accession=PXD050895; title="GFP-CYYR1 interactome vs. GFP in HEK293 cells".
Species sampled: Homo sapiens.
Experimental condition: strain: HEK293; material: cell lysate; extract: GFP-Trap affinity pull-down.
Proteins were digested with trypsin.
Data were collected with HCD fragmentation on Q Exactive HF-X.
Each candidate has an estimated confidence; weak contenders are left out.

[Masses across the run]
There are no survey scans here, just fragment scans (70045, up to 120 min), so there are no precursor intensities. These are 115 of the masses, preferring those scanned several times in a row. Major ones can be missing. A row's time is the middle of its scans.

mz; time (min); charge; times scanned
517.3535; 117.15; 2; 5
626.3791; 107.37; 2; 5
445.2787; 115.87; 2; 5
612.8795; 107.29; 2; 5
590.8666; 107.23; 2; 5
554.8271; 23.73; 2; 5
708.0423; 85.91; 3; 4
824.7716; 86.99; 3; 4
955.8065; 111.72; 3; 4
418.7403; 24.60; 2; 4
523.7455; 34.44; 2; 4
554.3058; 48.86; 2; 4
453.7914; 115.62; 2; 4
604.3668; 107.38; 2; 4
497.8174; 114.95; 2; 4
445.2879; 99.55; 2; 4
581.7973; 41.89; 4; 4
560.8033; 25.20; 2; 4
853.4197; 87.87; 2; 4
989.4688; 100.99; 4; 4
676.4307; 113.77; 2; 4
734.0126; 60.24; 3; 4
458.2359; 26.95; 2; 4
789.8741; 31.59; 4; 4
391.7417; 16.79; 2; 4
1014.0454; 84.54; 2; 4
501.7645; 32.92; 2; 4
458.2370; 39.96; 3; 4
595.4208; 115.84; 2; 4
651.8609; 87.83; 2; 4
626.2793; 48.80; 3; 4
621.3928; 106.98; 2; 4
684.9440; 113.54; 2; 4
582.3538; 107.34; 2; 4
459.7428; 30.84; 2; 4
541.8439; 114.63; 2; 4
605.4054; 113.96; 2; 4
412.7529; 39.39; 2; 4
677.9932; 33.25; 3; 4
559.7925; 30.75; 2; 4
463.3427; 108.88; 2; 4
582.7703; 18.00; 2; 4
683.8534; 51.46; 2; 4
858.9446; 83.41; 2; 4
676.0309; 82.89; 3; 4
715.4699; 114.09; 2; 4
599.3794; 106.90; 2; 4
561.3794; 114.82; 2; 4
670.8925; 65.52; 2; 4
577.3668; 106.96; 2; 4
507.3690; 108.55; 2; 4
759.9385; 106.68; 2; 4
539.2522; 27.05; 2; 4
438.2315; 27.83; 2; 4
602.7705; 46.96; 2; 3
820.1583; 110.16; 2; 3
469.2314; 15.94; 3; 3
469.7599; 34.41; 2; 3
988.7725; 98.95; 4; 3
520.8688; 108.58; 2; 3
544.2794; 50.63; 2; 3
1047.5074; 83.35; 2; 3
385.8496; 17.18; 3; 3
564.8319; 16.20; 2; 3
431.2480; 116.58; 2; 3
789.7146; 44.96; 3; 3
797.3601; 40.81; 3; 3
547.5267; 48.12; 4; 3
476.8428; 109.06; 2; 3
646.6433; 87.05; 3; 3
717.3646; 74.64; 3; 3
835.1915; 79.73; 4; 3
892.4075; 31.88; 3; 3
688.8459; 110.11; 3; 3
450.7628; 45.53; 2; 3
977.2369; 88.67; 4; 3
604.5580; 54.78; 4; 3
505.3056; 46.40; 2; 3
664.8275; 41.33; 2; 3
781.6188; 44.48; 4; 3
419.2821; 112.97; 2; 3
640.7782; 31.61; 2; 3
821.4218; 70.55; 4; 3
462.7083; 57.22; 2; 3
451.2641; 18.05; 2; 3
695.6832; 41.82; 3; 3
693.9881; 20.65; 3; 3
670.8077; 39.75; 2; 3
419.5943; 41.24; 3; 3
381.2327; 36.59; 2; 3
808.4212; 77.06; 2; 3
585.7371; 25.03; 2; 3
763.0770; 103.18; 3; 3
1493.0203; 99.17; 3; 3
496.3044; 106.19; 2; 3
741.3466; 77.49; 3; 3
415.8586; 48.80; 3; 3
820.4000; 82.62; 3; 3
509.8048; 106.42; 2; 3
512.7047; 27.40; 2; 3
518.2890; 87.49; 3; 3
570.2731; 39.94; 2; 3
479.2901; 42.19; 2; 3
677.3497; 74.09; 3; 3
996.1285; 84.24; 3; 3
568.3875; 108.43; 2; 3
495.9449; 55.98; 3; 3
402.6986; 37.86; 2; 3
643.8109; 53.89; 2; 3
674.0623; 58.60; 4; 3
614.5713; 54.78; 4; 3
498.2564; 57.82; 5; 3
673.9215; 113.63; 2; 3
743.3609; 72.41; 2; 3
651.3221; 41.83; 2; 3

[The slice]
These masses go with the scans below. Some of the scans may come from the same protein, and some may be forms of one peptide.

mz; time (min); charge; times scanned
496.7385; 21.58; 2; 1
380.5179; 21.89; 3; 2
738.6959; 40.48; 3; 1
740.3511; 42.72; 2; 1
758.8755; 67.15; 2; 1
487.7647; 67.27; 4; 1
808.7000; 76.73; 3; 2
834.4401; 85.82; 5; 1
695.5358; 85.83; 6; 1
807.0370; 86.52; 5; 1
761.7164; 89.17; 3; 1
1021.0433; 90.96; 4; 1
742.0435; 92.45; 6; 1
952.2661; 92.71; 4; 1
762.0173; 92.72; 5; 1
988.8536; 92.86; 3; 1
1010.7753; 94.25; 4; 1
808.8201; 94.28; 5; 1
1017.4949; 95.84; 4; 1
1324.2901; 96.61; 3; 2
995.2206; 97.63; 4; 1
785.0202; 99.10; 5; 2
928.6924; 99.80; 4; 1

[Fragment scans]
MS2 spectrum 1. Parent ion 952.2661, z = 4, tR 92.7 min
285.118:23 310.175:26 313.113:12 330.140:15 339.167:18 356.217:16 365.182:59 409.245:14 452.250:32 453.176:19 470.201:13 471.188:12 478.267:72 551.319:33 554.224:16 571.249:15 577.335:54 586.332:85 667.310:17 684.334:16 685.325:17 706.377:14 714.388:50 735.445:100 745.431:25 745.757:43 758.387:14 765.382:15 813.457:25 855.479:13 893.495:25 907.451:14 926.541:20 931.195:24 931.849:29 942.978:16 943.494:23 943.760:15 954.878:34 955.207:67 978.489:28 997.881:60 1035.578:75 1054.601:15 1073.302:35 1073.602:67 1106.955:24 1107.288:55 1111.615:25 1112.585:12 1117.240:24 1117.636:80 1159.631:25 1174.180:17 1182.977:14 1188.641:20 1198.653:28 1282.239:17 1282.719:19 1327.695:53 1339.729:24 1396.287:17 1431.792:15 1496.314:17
Peak identities:
ion	m/z
y2 +YK	310.175
y3 +V	409.245
y12²⁺	735.445
y19²⁺	1117.636
y19³⁺	745.431
y20²⁺ +L	1174.180
y22²⁺ +CI	1282.239
y23²⁺ +D	1339.729
y23³⁺	893.495
y24²⁺ +L	1396.287
y24³⁺	931.195
y25²⁺ +A	1431.792
y25³⁺	954.878
y26²⁺ +E	1496.314
y26³⁺	997.881
y27³⁺ +L	1035.578
y29³⁺ +TL	1106.955
y31³⁺ +GT	1159.631
y32³⁺ +S	1188.641
b4	330.140
b4-NH3	313.113
b6-H2O	470.201
b6-NH3	471.188
b7-H2O	571.249
b8-H2O	684.334
b8-NH3	685.325
int(LLE)	356.217
y25³⁺ 13C	955.207
y29³⁺ 13C	1107.288
Proposed sequence: GNASGTTLLEALDCILPPTRPTDKPLRLPLQDVYK
Conf.: 90%
Source protein: Elongation factor 1-alpha 1 (EEF1A1, P68104) (or a close relative)

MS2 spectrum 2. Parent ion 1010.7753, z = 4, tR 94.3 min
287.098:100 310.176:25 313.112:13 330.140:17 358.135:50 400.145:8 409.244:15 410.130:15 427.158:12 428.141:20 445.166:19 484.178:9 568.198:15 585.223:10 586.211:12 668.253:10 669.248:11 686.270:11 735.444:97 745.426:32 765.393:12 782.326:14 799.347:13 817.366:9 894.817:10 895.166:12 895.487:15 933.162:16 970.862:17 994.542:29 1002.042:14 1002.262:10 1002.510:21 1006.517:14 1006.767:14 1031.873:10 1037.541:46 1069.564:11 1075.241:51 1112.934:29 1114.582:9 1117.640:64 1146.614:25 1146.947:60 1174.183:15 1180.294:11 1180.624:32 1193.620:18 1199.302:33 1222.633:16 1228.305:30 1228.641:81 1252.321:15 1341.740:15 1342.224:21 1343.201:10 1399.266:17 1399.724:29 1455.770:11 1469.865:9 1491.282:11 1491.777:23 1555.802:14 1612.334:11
Peak identities:
ion	m/z
y2 +YK	310.176
y3 +V	409.244
y12	1469.865
y12²⁺	735.444
y19²⁺	1117.640
y19³⁺	745.426
y20²⁺ +L	1174.183
y22²⁺ +C[+119.0041]I	1341.740
y22³⁺	894.817
y23²⁺ +D	1399.266
y23³⁺	933.162
y24²⁺ +L	1455.770
y24³⁺	970.862
y25²⁺ +A	1491.282
y25³⁺	994.542
y26²⁺ +E	1555.802
y26³⁺	1037.541
y27²⁺ +L	1612.334
y27³⁺	1075.241
y28³⁺ +L	1112.934
y29³⁺ +T	1146.614
y30³⁺ +T	1180.294
y31³⁺ +G	1199.302
y32³⁺ +S	1228.305
b3 +DGN	287.098
b4 +A	358.135
b5 +S	445.166
b9	817.366
b5-H2O	427.158
b5-NH3	428.141
b6-H2O	484.178
b7-H2O	585.223
b7-NH3	586.211
b8-H2O	686.270
b9-H2O	799.347
a4	330.140
precursor-NH3⁴⁺	1006.517
precursor-NH3⁴⁺ 13C	1006.767
y29³⁺ 13C	1146.947
y30³⁺ 13C	1180.624
y32³⁺ 13C	1228.641
y25²⁺ 13C	1491.777
Proposed sequence: DGNASGTTLLEALDC[+119.0041]ILPPTRPTDKPLRLPLQDVYK
Conf.: 40%
Alternative assignments: anything else - 60%
Source protein: Elongation factor 1-alpha 1 (EEF1A1, P68104) (or a close relative), if the peptide is right

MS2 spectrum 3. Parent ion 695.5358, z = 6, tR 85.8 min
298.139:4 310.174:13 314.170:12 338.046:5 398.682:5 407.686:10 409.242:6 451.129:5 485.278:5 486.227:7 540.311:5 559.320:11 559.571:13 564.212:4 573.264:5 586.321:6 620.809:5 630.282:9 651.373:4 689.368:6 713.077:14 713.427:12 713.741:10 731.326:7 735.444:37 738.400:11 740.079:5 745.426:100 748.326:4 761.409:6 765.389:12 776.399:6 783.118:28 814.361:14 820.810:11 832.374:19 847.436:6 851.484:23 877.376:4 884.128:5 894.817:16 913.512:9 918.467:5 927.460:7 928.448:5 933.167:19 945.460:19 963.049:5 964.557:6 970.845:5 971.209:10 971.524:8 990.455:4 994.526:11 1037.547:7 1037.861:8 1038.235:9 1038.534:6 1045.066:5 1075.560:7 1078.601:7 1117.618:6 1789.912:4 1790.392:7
Against scan 1, this peptide measures about 362.14 Da heavier. The peaks in common include scan 1's y2, y3, y12²⁺, y19²⁺ and y19³⁺.
Peak identities:
ion	m/z
y2 +YK	310.174
y3 +V	409.242
y12²⁺	735.444
y18³⁺	713.077
y19²⁺ +P	1117.618
y19³⁺	745.426
y20³⁺ +L	783.118
y21³⁺ +I	820.810
y22³⁺ +C[+119.0041]	894.817
y23³⁺ +D	933.167
y24³⁺ +L	970.845
y25³⁺ +A	994.526
y26³⁺ +E	1037.547
b5	486.227
b6 +S	573.264
b7 +G	630.282
b8 +T	731.326
b9 +T	832.374
b10 +L	945.460
b9-H2O	814.361
b9-H2O²⁺	407.686
b10-H2O	927.460
b10-NH3	928.448
b13-H2O²⁺	620.809
int(LEA)	314.170
int(DC[+119.0041])	338.046
int(LDC[+119.0041])	451.129
int(LDC[+119.0041]I)	564.212
Proposed sequence: KDGNASGTTLLEALDC[+119.0041]ILPPTRPTDKPLRLPLQDVYK
Conf.: 75%
Alternative assignments: anything else - 25%
Source protein: Elongation factor 1-alpha 1 (EEF1A1, P68104) (or a close relative), if the peptide is right

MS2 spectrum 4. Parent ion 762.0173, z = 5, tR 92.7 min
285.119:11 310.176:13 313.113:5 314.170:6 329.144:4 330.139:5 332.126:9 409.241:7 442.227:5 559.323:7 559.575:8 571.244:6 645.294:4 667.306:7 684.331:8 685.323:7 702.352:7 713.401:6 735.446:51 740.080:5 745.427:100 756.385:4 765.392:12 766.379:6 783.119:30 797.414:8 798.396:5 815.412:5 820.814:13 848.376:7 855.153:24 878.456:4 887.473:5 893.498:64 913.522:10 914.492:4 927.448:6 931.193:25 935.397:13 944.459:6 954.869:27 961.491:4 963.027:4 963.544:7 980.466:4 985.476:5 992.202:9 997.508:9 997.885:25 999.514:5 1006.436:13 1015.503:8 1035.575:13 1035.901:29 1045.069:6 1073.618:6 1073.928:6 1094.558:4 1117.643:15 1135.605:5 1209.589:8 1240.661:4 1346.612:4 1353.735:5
The same neutral mass as scan 1, in a different charge state and at about the same time. Recurring here: that scan's y12²⁺, y19²⁺, y19³⁺, y23³⁺, y24³⁺, y25³⁺, y26³⁺ and y27³⁺.
Peak identities:
ion	m/z
y2 +YK	310.176
y3 +V	409.241
y12²⁺	735.446
y19²⁺	1117.643
y19³⁺	745.427
y20³⁺ +L	783.119
y21³⁺ +I	820.814
y22³⁺ +C	855.153
y23³⁺ +D	893.498
y24³⁺ +L	931.193
y25³⁺ +A	954.869
y26³⁺ +E	997.885
y27³⁺ +L	1035.575
b4	330.139
b8	702.352
b9 +L	815.412
b10 +E	944.459
b11 +A	1015.503
b14 +LDC	1346.612
b4-NH3	313.113
b7-H2O	571.244
b8-H2O	684.331
b8-NH3	685.323
b9-H2O	797.414
b9-NH3	798.396
b10-NH3	927.448
b11-H2O	997.508
int(LEA)	314.170
int(LDC)	332.126
int(PTDK)	442.227
y27³⁺ 13C	1035.901
Proposed sequence: GNASGTTLLEALDCILPPTRPTDKPLRLPLQDVYK
Conf.: 90%
Source protein: Elongation factor 1-alpha 1 (EEF1A1, P68104) (or a close relative)

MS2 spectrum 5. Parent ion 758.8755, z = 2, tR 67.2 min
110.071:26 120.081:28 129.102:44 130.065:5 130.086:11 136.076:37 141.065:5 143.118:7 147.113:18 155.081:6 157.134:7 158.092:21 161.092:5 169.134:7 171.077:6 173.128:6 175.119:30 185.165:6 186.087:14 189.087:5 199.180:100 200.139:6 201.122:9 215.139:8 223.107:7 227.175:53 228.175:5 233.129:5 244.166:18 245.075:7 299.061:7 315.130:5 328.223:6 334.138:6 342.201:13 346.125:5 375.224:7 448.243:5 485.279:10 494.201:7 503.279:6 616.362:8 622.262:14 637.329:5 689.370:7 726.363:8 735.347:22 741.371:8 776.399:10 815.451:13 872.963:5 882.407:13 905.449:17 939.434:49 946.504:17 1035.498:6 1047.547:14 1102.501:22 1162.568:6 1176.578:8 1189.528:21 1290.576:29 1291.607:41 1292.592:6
Peak identities:
ion	m/z
y1 +R	175.119
y4 +CSE	494.201
y5 +Q	622.262
y6 +I	735.347
y7 +F	882.407
y8 +G	939.434
y9 +Y	1102.501
y10 +S	1189.528
y11 +T	1290.576
b2 +LL	227.175
b3 +T	328.223
y1-NH3	158.092
a2	199.180
int(TS-CO)	161.092
int(TS-H2O)	171.077
int(TS)	189.087
int(LT)	215.139
immonium F	120.081
immonium Y	136.076
Proposed sequence: LLTSYGFIQCSER
Conf.: 99%
Source protein: Cold shock domain-containing protein E1 (CSDE1, O75534)

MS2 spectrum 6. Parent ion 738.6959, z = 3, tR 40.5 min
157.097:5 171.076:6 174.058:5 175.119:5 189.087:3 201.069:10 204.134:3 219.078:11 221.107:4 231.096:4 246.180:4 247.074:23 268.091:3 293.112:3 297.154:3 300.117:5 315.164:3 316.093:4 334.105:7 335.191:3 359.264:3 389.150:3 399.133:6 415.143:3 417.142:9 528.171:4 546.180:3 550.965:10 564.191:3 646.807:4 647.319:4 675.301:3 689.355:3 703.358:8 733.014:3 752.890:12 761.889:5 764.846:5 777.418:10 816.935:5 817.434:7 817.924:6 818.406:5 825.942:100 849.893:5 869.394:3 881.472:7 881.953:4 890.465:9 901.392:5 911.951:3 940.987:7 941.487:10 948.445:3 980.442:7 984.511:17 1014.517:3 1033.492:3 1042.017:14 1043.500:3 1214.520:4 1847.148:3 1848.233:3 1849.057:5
Peak identities:
ion	m/z
y2 +VK	246.180
y3 +I	359.264
y12²⁺	777.418
y13²⁺ +P	825.942
y14²⁺ +E	890.465
y15²⁺ +T	940.987
y16²⁺ +S	984.511
y17²⁺ +D	1042.017
b2 +MD	247.074
b3 +S	334.105
b5 +TE	564.191
y13-H2O²⁺	816.935
y13-NH3²⁺	817.434
y14-NH3²⁺	881.953
b3-H2O	316.093
b4-H2O	417.142
b5-H2O	546.180
a2	219.078
precursor-NH3³⁺	733.014
int(ST-H2O)	171.076
int(ST)	189.087
int(TE)	231.096
int(YE)	293.112
y15²⁺ 13C	941.487
Proposed sequence: MDSTEPPYSQK[+14.0157]RYEEIVK
Conf.: 20%
Alternative assignments: MDSTEPPYSQKR[+14.0157]YEEIVK - 15%; anything else - 65%
Localization is not certain.
Source protein: Elongation factor 1-alpha 1 (EEF1A1, P68104) (or a close relative), if the peptide is right

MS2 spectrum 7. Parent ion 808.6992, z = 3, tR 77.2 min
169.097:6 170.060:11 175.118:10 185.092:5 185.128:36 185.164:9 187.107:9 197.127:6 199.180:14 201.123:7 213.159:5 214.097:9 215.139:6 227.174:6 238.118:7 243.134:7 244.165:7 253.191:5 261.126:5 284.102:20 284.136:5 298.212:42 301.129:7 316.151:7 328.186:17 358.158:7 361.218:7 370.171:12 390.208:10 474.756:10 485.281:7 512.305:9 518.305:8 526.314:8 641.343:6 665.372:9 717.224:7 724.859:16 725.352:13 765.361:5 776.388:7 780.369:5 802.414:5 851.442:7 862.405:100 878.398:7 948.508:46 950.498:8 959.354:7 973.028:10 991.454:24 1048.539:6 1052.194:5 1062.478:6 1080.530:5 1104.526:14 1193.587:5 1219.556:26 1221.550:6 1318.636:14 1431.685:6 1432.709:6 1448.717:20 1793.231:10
Peak identities:
ion	m/z
y3 +GWK	390.208
y4 +K	518.305
y5 +F	665.372
y6 +W	851.442
y7 +P	948.508
y7²⁺	474.756
y9 +NM	1193.587
y12 +PSA	1448.717
y12²⁺	724.859
y18²⁺	1062.478
b2 +WN	301.129
y12-NH3	1431.685
y13-H2O²⁺	780.369
b2-NH3	284.102
b6-NH3	717.224
b8-NH3	959.354
int(PSAN)	370.171
Proposed sequence: WNGDNM[+15.9949]LEPSANMPWFKGWK
Conf.: 90%
Source protein: Elongation factor 1-alpha 1 (EEF1A1, P68104) (or a close relative)

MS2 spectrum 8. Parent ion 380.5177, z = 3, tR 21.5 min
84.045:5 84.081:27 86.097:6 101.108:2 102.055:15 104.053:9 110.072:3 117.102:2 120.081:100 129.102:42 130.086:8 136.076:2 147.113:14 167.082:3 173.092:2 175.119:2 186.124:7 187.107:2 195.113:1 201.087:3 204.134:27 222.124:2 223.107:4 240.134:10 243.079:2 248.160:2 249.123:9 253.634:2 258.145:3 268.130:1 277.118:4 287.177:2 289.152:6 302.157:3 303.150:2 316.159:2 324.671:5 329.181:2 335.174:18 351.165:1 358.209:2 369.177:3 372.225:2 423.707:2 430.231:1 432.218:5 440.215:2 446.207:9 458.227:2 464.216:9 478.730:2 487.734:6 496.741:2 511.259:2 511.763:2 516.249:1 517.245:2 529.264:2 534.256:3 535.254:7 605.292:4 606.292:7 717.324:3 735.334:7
Peak identities:
ion	m/z
y1 +K	147.113
y2 +G	204.134
y3 +M	335.174
y4 +E	464.216
y5 +A	535.254
y5²⁺	268.130
y6 +A	606.292
y7 +E	735.334
y8²⁺ +K	432.218
y9²⁺ +E	496.741
b2 +FE	277.118
b4 +KE	534.256
b5 +A	605.292
b5²⁺	303.150
y1-H2O	129.102
y1-NH3	130.086
y2-H2O	186.124
y2-NH3	187.107
y4-H2O	446.207
y5-H2O	517.245
y7-H2O	717.324
y8-NH3²⁺	423.707
y9-H2O²⁺	487.734
b4-H2O	516.249
a2	249.123
int(EA-CO)	173.092
int(EA)	201.087
int(EK-H2O)	240.134
int(EK)	258.145
int(KEA)	329.181
int(EKEA)	458.227
immonium E-H2O	84.045
immonium K-NH3	84.081
immonium K	101.108
immonium E	102.055
immonium M	104.053
immonium F	120.081
Proposed sequence: FEKEAAEMGK
Conf.: 99%
Source protein: Elongation factor 1-alpha 1 (EEF1A1, P68104) (or a close relative)

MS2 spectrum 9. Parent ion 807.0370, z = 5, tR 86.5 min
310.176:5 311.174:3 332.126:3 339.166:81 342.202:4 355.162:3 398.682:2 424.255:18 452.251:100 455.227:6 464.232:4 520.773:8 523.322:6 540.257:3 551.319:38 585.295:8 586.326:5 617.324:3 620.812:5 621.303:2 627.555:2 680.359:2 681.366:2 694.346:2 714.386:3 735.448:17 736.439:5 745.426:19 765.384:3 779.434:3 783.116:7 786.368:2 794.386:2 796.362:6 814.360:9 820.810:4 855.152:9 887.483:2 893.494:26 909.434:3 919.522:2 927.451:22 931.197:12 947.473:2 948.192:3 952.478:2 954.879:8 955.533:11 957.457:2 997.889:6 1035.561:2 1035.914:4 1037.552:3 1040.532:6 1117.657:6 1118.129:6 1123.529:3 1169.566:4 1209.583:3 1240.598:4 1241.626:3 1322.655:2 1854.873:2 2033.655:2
Peak identities:
ion	m/z
y2 +YK	310.176
y12²⁺	735.448
y19²⁺	1117.657
y19³⁺	745.426
y20³⁺ +L	783.116
y21³⁺ +I	820.810
y22³⁺ +C	855.152
y23³⁺ +D	893.494
y24³⁺ +L	931.197
y25³⁺ +A	954.879
y26³⁺ +E	997.889
y27³⁺ +L	1035.561
b9	814.360
b10 +L	927.451
b10²⁺	464.232
b11 +L	1040.532
b11²⁺	520.773
b12 +E	1169.566
b12²⁺	585.295
b13 +A	1240.598
b13²⁺	620.812
b16²⁺ +LDC	786.368
b9-H2O	796.362
b9-H2O²⁺	398.682
b10-H2O	909.434
b10-H2O²⁺	455.227
int(LDC)	332.126
Proposed sequence: KDGNASGTT[-18.0106]LLEALDCILPPTRPTDKPLRLPLQDVYK
Conf.: 10%
Alternative assignments: KDGNASGT[-18.0106]TLLEALDCILPPTRPTDKPLRLPLQDVYK - 10%; KDGNAS[-18.0106]GTTLLEALDCILPPTRPTDKPLRLPLQDVYK - 10%; KD[-18.0106]GNASGTTLLEALDCILPPTRPTDKPLRLPLQDVYK - 5%; anything else - 65%
Localization is not certain.
Source protein: Elongation factor 1-alpha 1 (EEF1A1, P68104) (or a close relative), if the peptide is right

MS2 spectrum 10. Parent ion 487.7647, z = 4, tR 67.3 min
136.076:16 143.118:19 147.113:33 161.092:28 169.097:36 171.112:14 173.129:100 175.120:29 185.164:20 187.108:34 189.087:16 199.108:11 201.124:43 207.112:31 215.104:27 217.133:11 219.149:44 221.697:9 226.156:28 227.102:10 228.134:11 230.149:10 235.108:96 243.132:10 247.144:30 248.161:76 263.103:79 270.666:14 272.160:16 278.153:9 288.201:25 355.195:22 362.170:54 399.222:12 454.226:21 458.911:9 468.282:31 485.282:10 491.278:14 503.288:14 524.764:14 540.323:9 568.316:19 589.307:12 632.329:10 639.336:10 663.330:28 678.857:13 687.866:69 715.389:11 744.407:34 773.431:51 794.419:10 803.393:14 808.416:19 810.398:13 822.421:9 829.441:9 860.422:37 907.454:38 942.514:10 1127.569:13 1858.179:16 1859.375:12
Peak identities:
ion	m/z
y1 +K	147.113
y2 +T	248.161
y4 +KD	491.278
y6 +GD	663.330
y7 +F	810.398
y8 +P	907.454
y8²⁺	454.226
y11²⁺ +KEL	639.336
y12²⁺ +P	687.866
y12³⁺	458.911
y13²⁺ +I	744.407
b2 +VD	215.104
b3 +F	362.170
y2-H2O	230.149
y12-H2O²⁺	678.857
a2	187.108
int(PKE)	355.195
int(IPKE)	468.282
Proposed sequence: VDFVIPKELPFGDKDTK
Conf.: 99%
Source protein: Cold shock domain-containing protein E1 (CSDE1, O75534)

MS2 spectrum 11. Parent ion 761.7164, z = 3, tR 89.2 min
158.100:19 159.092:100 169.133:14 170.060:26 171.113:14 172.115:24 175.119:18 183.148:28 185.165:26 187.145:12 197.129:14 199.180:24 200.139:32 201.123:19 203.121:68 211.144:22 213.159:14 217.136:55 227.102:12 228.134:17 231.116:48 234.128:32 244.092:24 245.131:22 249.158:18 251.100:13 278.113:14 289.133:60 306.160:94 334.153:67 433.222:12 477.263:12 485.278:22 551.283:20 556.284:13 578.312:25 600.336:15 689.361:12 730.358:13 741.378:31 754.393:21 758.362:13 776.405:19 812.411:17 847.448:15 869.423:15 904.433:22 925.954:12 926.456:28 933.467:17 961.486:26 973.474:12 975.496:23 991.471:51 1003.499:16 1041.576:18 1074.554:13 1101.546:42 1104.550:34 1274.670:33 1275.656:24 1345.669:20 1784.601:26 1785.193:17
Peak identities:
ion	m/z
y4	477.263
y5 +T	578.312
y6 +Y	741.378
y7 +Y	904.433
y8 +S	991.471
y9 +L	1104.550
y11 +GL	1274.670
y15²⁺	869.423
y16²⁺ +L	925.954
y17²⁺ +V	975.496
b2 +WF	334.153
b3 +V	433.222
y8-H2O	973.474
b11-NH3	1275.656
a2	306.160
immonium W	159.092
Proposed sequence: WFVLDYNAGLLSYYTSKDK
Conf.: 99%
Source protein: Oxysterol-binding protein-related protein 9 (OSBPL9, Q96SU4)

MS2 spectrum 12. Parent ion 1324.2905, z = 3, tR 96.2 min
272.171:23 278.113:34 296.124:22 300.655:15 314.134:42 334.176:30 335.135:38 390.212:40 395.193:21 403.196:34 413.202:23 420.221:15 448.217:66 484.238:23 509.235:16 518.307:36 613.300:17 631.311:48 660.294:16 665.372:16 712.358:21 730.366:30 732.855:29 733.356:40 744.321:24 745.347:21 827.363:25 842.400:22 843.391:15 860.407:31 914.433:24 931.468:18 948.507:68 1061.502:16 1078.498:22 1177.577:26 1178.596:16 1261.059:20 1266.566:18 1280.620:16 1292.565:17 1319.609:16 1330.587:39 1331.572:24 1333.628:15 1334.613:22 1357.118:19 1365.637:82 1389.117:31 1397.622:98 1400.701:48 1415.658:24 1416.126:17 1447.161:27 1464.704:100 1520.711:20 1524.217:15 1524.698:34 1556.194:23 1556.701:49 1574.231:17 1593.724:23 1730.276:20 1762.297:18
Compared with scan 7, the neutral mass is about 1546.77 Da heavier. Recurring here: scan 7's y3, y4, y5 and y7.
Peak identities:
ion	m/z
y3 +GWK	390.212
y4 +K	518.307
y5 +F	665.372
y7 +PW	948.507
y10 +ANM[+15.9949]	1280.620
y12 +PS	1464.704
y12²⁺	732.855
y13 +E	1593.724
y22²⁺	1292.565
y24²⁺ +PI	1397.622
y25²⁺ +V	1447.161
y26²⁺ +F	1520.711
y31²⁺	1762.297
b3 +IGY	334.176
b4 +N	448.217
b6 +PD	660.294
b8 +TV	860.407
b11 +AFV	1177.577
y8-NH3	1078.498
y12-CH4SO	1400.701
y24-CH4SO²⁺	1365.637
y24-NH3²⁺	1389.117
b7-NH3	744.321
b8-H2O	842.400
b8-NH3	843.391
b9-NH3	914.433
b10-NH3	1061.502
a4	420.221
int(YN)	278.113
int(PDT-H2O)	296.124
int(PDT)	314.134
int(GYN)	335.135
int(PDTV)	413.202
int(PDTVA)	484.238
y12²⁺ 13C	733.356
Proposed sequence: IGYNPDTVAFVPISGWNGDNM[+15.9949]LEPSANM[+15.9949]PWFKGWK
Conf.: 90%
Source protein: Elongation factor 1-alpha 1 (EEF1A1, P68104) (or a close relative)

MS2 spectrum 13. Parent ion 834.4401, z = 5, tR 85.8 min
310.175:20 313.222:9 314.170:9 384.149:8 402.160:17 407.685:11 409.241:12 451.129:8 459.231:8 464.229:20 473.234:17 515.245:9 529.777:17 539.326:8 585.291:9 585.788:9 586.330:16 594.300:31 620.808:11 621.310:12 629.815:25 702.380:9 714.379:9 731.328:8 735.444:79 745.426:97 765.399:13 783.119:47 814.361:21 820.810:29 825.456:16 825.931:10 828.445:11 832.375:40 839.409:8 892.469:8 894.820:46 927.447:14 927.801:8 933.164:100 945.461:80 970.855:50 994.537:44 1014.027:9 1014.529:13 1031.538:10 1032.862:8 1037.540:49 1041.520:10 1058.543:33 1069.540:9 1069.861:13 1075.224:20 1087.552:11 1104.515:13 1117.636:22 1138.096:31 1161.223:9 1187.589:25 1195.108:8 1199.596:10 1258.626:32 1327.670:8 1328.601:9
Peak identities:
ion	m/z
y2 +YK	310.175
y3 +V	409.241
y12²⁺	735.444
y19²⁺	1117.636
y19³⁺	745.426
y20³⁺ +L	783.119
y21³⁺ +I	820.810
y22³⁺ +C[+119.0041]	894.820
y23³⁺ +D	933.164
y24³⁺ +L	970.855
y25³⁺ +A	994.537
y26³⁺ +E	1037.540
b8	731.328
b9 +T	832.375
b10 +L	945.461
b10²⁺	473.234
b11 +L	1058.543
b11²⁺	529.777
b12 +E	1187.589
b12²⁺	594.300
b13 +A	1258.626
b13²⁺	629.815
b9-H2O	814.361
b9-H2O²⁺	407.685
b10-H2O	927.447
b10-H2O²⁺	464.229
b11-NH3	1041.520
b12-H2O²⁺	585.291
b12-NH3²⁺	585.788
b13-H2O²⁺	620.808
int(LEA)	314.170
int(LDC[+119.0041])	451.129
b13-H2O²⁺ 13C	621.310
Proposed sequence: KDGNASGTTLLEALDC[+119.0041]ILPPTRPTDKPLRLPLQDVYK
Conf.: 35%
Alternative assignments: anything else - 65%
Source protein: Elongation factor 1-alpha 1 (EEF1A1, P68104) (or a close relative), if the peptide is right

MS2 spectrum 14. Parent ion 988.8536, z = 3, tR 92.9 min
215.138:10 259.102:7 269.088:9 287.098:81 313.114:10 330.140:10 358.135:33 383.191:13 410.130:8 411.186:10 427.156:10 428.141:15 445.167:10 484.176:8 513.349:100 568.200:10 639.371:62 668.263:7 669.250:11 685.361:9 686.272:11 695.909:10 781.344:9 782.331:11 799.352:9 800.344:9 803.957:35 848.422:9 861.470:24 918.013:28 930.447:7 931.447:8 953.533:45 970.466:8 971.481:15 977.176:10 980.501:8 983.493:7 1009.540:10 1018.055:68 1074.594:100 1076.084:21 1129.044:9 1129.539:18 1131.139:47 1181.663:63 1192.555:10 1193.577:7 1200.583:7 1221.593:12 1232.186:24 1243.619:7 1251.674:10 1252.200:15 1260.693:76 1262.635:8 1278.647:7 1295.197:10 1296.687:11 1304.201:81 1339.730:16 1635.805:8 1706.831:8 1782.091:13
Peak identities:
ion	m/z
y4	513.349
y11²⁺	639.371
y12²⁺ +L	695.909
y14²⁺ +CI	803.957
y15²⁺ +D	861.470
y16²⁺ +L	918.013
y17²⁺ +A	953.533
y18²⁺ +E	1018.055
y19²⁺ +L	1074.594
y20²⁺ +L	1131.139
y21²⁺ +T	1181.663
y22²⁺ +T	1232.186
y23²⁺ +G	1260.693
y24²⁺ +S	1304.201
y25²⁺ +A	1339.730
b3 +DGN	287.098
b4 +A	358.135
b5 +S	445.167
b10	930.447
b13 +EAL	1243.619
y18-NH3²⁺	1009.540
y24-H2O²⁺	1295.197
b3-H2O	269.088
b5-H2O	427.156
b5-NH3	428.141
b6-H2O	484.176
b8-H2O	686.272
b9-H2O	799.352
b9-NH3	800.344
a3	259.102
a4	330.140
int(TL)	215.138
b10 13C	931.447
Proposed sequence: DGNASGTTLLEALDCILPPTRPTDKPLR
Conf.: 99%
Source protein: Elongation factor 1-alpha 1 (EEF1A1, P68104) (or a close relative)

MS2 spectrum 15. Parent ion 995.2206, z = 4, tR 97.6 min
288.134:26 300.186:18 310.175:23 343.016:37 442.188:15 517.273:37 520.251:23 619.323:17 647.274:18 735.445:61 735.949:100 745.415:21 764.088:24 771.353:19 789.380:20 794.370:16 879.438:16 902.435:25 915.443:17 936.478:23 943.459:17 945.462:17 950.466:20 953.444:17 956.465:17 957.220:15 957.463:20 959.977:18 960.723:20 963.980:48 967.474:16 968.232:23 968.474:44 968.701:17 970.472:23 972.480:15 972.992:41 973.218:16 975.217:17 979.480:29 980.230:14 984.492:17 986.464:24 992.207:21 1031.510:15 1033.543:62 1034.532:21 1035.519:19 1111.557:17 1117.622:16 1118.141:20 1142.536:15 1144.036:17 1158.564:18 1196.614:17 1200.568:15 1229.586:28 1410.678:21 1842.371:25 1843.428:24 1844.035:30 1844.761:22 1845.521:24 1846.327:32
Peak identities:
ion	m/z
y5	520.251
y6 +V	619.323
y9 +FGI	936.478
y10 +P	1033.543
y10²⁺	517.273
y11 +Y	1196.614
y27³⁺	986.464
y18-NH3²⁺	956.465
Proposed sequence: SVDPTQTEYQGMIEIVEEGDM[+15.9949]KGEVYPFGIVGMANK
Conf.: 30%
Alternative assignments: SVDPTQTEYQGM[+15.9949]IEIVEEGDMKGEVYPFGIVGMANK - 30%; anything else - 40%
Localization is not certain.
Source protein: Cold shock domain-containing protein E1 (CSDE1, O75534), if the peptide is right

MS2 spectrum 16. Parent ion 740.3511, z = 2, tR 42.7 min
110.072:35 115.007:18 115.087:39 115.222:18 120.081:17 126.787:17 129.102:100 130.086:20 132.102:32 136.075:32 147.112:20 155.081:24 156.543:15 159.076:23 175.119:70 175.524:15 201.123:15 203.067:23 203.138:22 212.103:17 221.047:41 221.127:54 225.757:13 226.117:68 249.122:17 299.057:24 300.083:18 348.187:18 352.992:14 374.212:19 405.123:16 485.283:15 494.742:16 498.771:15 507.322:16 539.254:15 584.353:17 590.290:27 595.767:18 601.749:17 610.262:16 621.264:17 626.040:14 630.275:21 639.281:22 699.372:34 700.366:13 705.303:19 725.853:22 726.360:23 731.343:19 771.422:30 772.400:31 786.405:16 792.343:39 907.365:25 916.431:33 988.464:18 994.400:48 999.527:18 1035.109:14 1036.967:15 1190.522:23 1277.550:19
Peak identities:
ion	m/z
y1 +L	132.102
y2 +A	203.138
b5	584.353
b6 +D	699.372
b7 +S	786.405
b9 +SD	988.464
b9²⁺	494.742
b11 +SD	1190.522
b11²⁺	595.767
b12 +S	1277.550
b12²⁺	639.281
b12-H2O²⁺	630.275
precursor-H2O²⁺	731.343
Proposed sequence: LRNSLDSSDSDSAL
Conf.: 99%
Source protein: Uncharacterized protein C11orf96 (C11orf96, Q7Z7L8)

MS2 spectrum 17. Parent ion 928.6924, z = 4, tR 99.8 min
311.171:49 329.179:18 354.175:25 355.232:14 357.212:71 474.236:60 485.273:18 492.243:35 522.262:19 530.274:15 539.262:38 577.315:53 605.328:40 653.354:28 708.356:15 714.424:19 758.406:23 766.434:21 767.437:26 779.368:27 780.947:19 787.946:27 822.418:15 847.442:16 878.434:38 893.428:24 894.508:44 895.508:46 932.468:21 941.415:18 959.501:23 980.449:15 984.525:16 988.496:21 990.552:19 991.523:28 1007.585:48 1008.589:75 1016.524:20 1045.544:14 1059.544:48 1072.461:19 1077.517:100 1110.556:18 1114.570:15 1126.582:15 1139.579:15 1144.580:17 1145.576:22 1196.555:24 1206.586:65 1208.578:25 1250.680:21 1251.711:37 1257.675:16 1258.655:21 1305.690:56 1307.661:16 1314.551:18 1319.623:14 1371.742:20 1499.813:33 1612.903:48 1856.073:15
Peak identities:
ion	m/z
y4	577.315
y5 +M	708.356
y7 +AN	893.428
y8 +S	980.449
y9 +P	1077.517
y9²⁺	539.262
y11 +LE	1319.623
b9	988.496
b10 +A	1059.544
b10²⁺	530.274
b12 +FV	1305.690
b12²⁺	653.354
b14²⁺ +PI	758.406
Proposed sequence: KIGYNPDTVAFVPISGWNGDNM[+15.9949]LEPSANMPWFK
Conf.: 90%
Source protein: Elongation factor 1-alpha 1 (EEF1A1, P68104) (or a close relative)

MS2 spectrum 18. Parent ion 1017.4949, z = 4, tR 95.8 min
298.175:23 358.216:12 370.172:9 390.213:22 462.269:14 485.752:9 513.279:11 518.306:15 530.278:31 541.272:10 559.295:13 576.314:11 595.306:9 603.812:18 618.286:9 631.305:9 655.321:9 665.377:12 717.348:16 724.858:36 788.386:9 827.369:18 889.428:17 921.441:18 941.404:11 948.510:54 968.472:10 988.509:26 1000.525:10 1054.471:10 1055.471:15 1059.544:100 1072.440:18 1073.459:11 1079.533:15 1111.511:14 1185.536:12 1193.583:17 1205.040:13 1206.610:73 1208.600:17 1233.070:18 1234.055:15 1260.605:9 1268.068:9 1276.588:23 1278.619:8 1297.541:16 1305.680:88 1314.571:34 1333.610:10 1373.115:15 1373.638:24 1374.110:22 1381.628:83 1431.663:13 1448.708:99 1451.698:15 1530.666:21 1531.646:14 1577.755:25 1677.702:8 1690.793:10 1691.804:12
Against scan 12, this peptide measures about 96.10 Da heavier. The peaks in common include scan 12's y3, y4, y5 and y7.
Peak identities:
ion	m/z
y3 +GWK	390.213
y4 +K	518.306
y5 +F	665.377
y7 +PW	948.510
y8 +M	1079.533
y9 +N	1193.583
y12 +PSA	1448.708
y12²⁺	724.858
y13 +E	1577.755
y16²⁺ +NML	968.472
y18²⁺ +GD	1054.471
y19²⁺ +N	1111.511
y21²⁺ +GW	1233.070
y22²⁺ +S	1276.588
y24²⁺ +PI	1381.628
y24³⁺	921.441
b4	462.269
b5 +N	576.314
b7 +PD	788.386
b8 +T	889.428
b9 +V	988.509
b10 +A	1059.544
b10²⁺	530.278
b11 +F	1206.610
b11²⁺	603.812
b12 +V	1305.680
y12-NH3	1431.663
y22-NH3²⁺	1268.068
y24-NH3²⁺	1373.115
b5-NH3	559.295
b9-H2O²⁺	485.752
b11-NH3²⁺	595.306
int(PIS)	298.175
int(PSAN)	370.172
int(PISGW)	541.272
int(PDTVAF)	631.305
int(PISGWN)	655.321
Proposed sequence: KIGYNPDTVAFVPISGWNGDNMLEPSANMPWFKGWK
Conf.: 99%
Source protein: Elongation factor 1-alpha 1 (EEF1A1, P68104) (or a close relative)

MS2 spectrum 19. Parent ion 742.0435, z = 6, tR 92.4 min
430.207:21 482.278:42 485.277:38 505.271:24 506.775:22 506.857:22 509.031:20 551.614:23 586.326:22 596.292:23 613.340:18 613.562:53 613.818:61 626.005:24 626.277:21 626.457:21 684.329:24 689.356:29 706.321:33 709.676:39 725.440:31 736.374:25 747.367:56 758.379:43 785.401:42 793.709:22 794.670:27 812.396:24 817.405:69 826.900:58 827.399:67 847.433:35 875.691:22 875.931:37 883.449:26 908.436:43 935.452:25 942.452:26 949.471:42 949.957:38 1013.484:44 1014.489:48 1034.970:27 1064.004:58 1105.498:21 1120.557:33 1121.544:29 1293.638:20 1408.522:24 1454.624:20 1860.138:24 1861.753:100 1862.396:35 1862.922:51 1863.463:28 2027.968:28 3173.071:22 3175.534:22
Peak identities:
ion	m/z
y4	482.278
y13²⁺	758.379
y14²⁺ +H	826.900
y14³⁺	551.614
y15²⁺ +I	883.449
y17²⁺ +EM	1013.484
y18²⁺ +T	1064.004
y18³⁺	709.676
y19²⁺ +L	1120.557
y19³⁺	747.367
y21³⁺ +PL	817.405
b4	430.207
b6 +FE	706.321
y8-NH3	908.436
y10-H2O²⁺	613.818
y32-H2O²⁺	1862.396
y32-NH3²⁺	1862.922
y14²⁺ 13C	827.399
Proposed sequence: MAVQFELEDLNLRPDPEPLLTEMIHEAAYRENTVGLHR
Conf.: 60%
Alternative assignments: anything else - 40%
Source protein: Mitochondrial-processing peptidase subunit alpha (PMPCA, Q10713), if the peptide is right

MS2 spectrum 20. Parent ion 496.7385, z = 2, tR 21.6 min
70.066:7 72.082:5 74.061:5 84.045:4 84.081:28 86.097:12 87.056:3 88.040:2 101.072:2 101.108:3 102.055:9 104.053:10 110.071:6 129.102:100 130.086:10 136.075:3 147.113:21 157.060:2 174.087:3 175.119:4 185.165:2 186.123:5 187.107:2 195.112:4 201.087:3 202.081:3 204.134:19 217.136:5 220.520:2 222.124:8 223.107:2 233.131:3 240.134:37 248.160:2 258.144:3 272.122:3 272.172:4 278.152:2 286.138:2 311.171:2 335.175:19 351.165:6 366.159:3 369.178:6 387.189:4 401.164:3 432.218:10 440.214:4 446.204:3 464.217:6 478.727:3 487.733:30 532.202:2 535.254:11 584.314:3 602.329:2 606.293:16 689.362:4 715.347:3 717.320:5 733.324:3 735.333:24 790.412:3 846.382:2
Against scan 8, this peptide measures about 147.07 Da lighter. The peaks in common include that scan's y1, y2, y3, y4, y5, y6, y7 and y8²⁺. Shifted by that mass: scan 8's b4 to 387.189 (b3 here).
Peak identities:
ion	m/z
y1 +K	147.113
y2 +G	204.134
y3 +M	335.175
y4 +E	464.217
y5 +A	535.254
y6 +A	606.293
y7 +E	735.333
y8²⁺ +K	432.218
b2 +EK	258.144
b3 +E	387.189
y1-H2O	129.102
y1-NH3	130.086
y2-H2O	186.123
y2-NH3	187.107
y4-H2O	446.204
y7-H2O	717.320
b2-H2O	240.134
b3-H2O	369.178
b4-H2O	440.214
a1	102.055
precursor-H2O²⁺	487.733
int(EA)	201.087
int(EAA)	272.122
int(EAAE)	401.164
immonium E-H2O	84.045
immonium K-NH3	84.081
immonium K	101.108
immonium M	104.053
Proposed sequence: EKEAAEMGK
Conf.: 99%
Source protein: Elongation factor 1-alpha 1 (EEF1A1, P68104) (or a close relative)

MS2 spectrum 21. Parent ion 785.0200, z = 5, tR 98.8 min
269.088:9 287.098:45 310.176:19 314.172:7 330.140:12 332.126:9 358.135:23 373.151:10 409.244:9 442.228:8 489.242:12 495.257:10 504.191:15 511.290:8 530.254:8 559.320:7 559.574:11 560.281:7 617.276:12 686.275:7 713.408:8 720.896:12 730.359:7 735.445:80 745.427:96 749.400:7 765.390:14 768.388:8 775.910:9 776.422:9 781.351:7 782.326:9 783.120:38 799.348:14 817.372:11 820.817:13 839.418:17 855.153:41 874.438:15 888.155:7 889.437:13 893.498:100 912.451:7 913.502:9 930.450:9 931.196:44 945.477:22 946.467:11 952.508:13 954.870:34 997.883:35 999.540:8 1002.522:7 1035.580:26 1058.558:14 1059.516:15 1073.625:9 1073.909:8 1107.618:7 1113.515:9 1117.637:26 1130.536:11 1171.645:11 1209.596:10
Compared with scan 4, the neutral mass is about 115.01 Da heavier. The peaks in common include scan 4's y20³⁺, y21³⁺, y22³⁺, y23³⁺, y24³⁺, y25³⁺, y26³⁺ and y27³⁺. Moved by the same mass: that scan's b8 to 817.372 (b9 here), b11 to 1130.536 (b12 here).
Peak identities:
ion	m/z
y2 +YK	310.176
y3 +V	409.244
y12²⁺	735.445
y19²⁺	1117.637
y19³⁺	745.427
y20³⁺ +L	783.120
y21³⁺ +I	820.817
y22³⁺ +C	855.153
y23³⁺ +D	893.498
y24³⁺ +L	931.196
y25³⁺ +A	954.870
y26³⁺ +E	997.883
y27³⁺ +L	1035.580
b3 +DGN	287.098
b4 +A	358.135
b9	817.372
b10 +L	930.450
b12 +EA	1130.536
b3-H2O	269.088
b8-H2O	686.275
b9-H2O	799.348
b10-H2O	912.451
b12-NH3	1113.515
int(LEA)	314.172
int(LDC)	332.126
int(PTDK)	442.228
Proposed sequence: DGNASGTTLLEALDCILPPTRPTDKPLRLPLQDVYK
Conf.: 90%
Source protein: Elongation factor 1-alpha 1 (EEF1A1, P68104) (or a close relative)
Probable co-eluting peptide: SNQVTAPEYVFLISELAGEQR [z=3] - b3 330.140, y4 489.242, b5 530.254, y5 560.281, y8 889.437, y9 1002.522

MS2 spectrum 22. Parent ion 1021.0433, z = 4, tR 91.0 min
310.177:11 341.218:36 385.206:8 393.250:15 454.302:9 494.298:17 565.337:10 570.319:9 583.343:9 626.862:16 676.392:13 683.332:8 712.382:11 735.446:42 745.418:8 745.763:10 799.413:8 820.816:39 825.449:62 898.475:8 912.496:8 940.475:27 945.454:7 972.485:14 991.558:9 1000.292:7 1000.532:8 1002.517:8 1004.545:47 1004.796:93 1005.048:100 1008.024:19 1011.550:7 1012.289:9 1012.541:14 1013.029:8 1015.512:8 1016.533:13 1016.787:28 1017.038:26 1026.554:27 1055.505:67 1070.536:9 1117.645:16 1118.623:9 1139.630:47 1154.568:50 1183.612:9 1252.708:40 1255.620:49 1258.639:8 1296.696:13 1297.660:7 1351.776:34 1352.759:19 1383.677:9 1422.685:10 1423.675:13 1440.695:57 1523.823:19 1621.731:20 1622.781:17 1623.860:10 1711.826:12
Peak identities: -
Proposed sequence: no reliable match

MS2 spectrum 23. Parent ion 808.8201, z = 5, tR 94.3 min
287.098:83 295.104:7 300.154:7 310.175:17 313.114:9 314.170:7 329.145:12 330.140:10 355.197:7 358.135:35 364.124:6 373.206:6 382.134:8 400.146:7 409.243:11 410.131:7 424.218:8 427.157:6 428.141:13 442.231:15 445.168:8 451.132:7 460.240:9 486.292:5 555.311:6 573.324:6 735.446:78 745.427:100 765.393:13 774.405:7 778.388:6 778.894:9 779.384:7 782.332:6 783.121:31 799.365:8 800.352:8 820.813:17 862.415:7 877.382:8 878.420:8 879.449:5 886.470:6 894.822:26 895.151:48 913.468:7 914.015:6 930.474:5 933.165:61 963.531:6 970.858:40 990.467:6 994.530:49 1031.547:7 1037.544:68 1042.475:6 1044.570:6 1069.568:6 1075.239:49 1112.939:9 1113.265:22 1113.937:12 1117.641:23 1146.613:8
Peak identities:
ion	m/z
y2 +YK	310.175
y3 +V	409.243
y12²⁺	735.446
y19²⁺	1117.641
y19³⁺	745.427
y20³⁺ +L	783.121
y21³⁺ +I	820.813
y22³⁺ +C[+119.0041]	894.822
y23³⁺ +D	933.165
y24³⁺ +L	970.858
y25³⁺ +A	994.530
y26³⁺ +E	1037.544
y27³⁺ +L	1075.239
y28³⁺ +L	1112.939
y29³⁺ +T	1146.613
b3 +DGN	287.098
b4 +A	358.135
b5 +S	445.168
b5-H2O	427.157
b5-NH3	428.141
b9-H2O	799.365
b11-NH3	1042.475
a4	330.140
int(ALD)	300.154
int(LEA)	314.170
int(GTTL)	373.206
int(PTDK)	442.231
int(LDC[+119.0041])	451.132
y22³⁺ 13C	895.151
y28³⁺ 13C	1113.265
Proposed sequence: DGNASGTTLLEALDC[+119.0041]ILPPTRPTDKPLRLPLQDVYK
Conf.: 35%
Alternative assignments: anything else - 65%
Source protein: Elongation factor 1-alpha 1 (EEF1A1, P68104) (or a close relative), if the peptide is right

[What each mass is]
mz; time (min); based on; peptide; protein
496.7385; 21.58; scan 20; EKEAAEMGK; EEF1A1 (or a close relative)
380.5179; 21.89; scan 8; FEKEAAEMGK; EEF1A1 (or a close relative)
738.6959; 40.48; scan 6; MDSTEPPYSQK[+14.0157]RYEEIVK (only a guess); EEF1A1 (or a close relative), if the peptide is right
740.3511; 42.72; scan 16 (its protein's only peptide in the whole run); LRNSLDSSDSDSAL; C11orf96 (rests on one peptide)
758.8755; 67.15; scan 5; LLTSYGFIQCSER; CSDE1
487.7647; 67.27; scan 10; VDFVIPKELPFGDKDTK; CSDE1
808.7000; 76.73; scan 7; WNGDNM[+15.9949]LEPSANMPWFKGWK; EEF1A1 (or a close relative)
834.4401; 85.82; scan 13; KDGNASGTTLLEALDC[+119.0041]ILPPTRPTDKPLRLPLQDVYK (only a guess); EEF1A1 (or a close relative), if the peptide is right
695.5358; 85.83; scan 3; KDGNASGTTLLEALDC[+119.0041]ILPPTRPTDKPLRLPLQDVYK (uncertain); EEF1A1 (or a close relative), if the peptide is right
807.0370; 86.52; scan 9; KDGNASGTT[-18.0106]LLEALDCILPPTRPTDKPLRLPLQDVYK (only a guess); EEF1A1 (or a close relative), if the peptide is right
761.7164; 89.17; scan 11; WFVLDYNAGLLSYYTSKDK; OSBPL9
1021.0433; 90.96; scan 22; no label; -
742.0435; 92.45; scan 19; MAVQFELEDLNLRPDPEPLLTEMIHEAAYRENTVGLHR (uncertain); PMPCA, if the peptide is right
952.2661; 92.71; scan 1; GNASGTTLLEALDCILPPTRPTDKPLRLPLQDVYK; EEF1A1 (or a close relative)
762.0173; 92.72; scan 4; GNASGTTLLEALDCILPPTRPTDKPLRLPLQDVYK; EEF1A1 (or a close relative)
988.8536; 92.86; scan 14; DGNASGTTLLEALDCILPPTRPTDKPLR; EEF1A1 (or a close relative)
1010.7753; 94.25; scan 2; DGNASGTTLLEALDC[+119.0041]ILPPTRPTDKPLRLPLQDVYK (only a guess); EEF1A1 (or a close relative), if the peptide is right
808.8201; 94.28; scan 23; DGNASGTTLLEALDC[+119.0041]ILPPTRPTDKPLRLPLQDVYK (only a guess); EEF1A1 (or a close relative), if the peptide is right
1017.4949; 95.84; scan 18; KIGYNPDTVAFVPISGWNGDNMLEPSANMPWFKGWK; EEF1A1 (or a close relative)
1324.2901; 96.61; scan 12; IGYNPDTVAFVPISGWNGDNM[+15.9949]LEPSANM[+15.9949]PWFKGWK; EEF1A1 (or a close relative)
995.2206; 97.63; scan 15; SVDPTQTEYQGMIEIVEEGDM[+15.9949]KGEVYPFGIVGMANK (only a guess); CSDE1, if the peptide is right
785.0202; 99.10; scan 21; DGNASGTTLLEALDCILPPTRPTDKPLRLPLQDVYK; EEF1A1 (or a close relative)
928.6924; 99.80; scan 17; KIGYNPDTVAFVPISGWNGDNM[+15.9949]LEPSANMPWFK; EEF1A1 (or a close relative)

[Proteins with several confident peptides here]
- Scans 1, 4, 7, 8, 12, 14, 17, 18, 20 and 21: 9 peptides of Elongation factor 1-alpha 1 (EEF1A1, P68104). These scans cover residues 42-51, 180-215 and 220-255 of its 462 residues. Each could also come from a close relative. Scans 2, 3, 6, 9, 13 and 23 may belong here too.
- Scans 5 and 10: 2 peptides of Cold shock domain-containing protein E1 (CSDE1, O75534). These scans cover residues 33-45 and 289-305 of its 798 residues. Scan 15 may belong here too.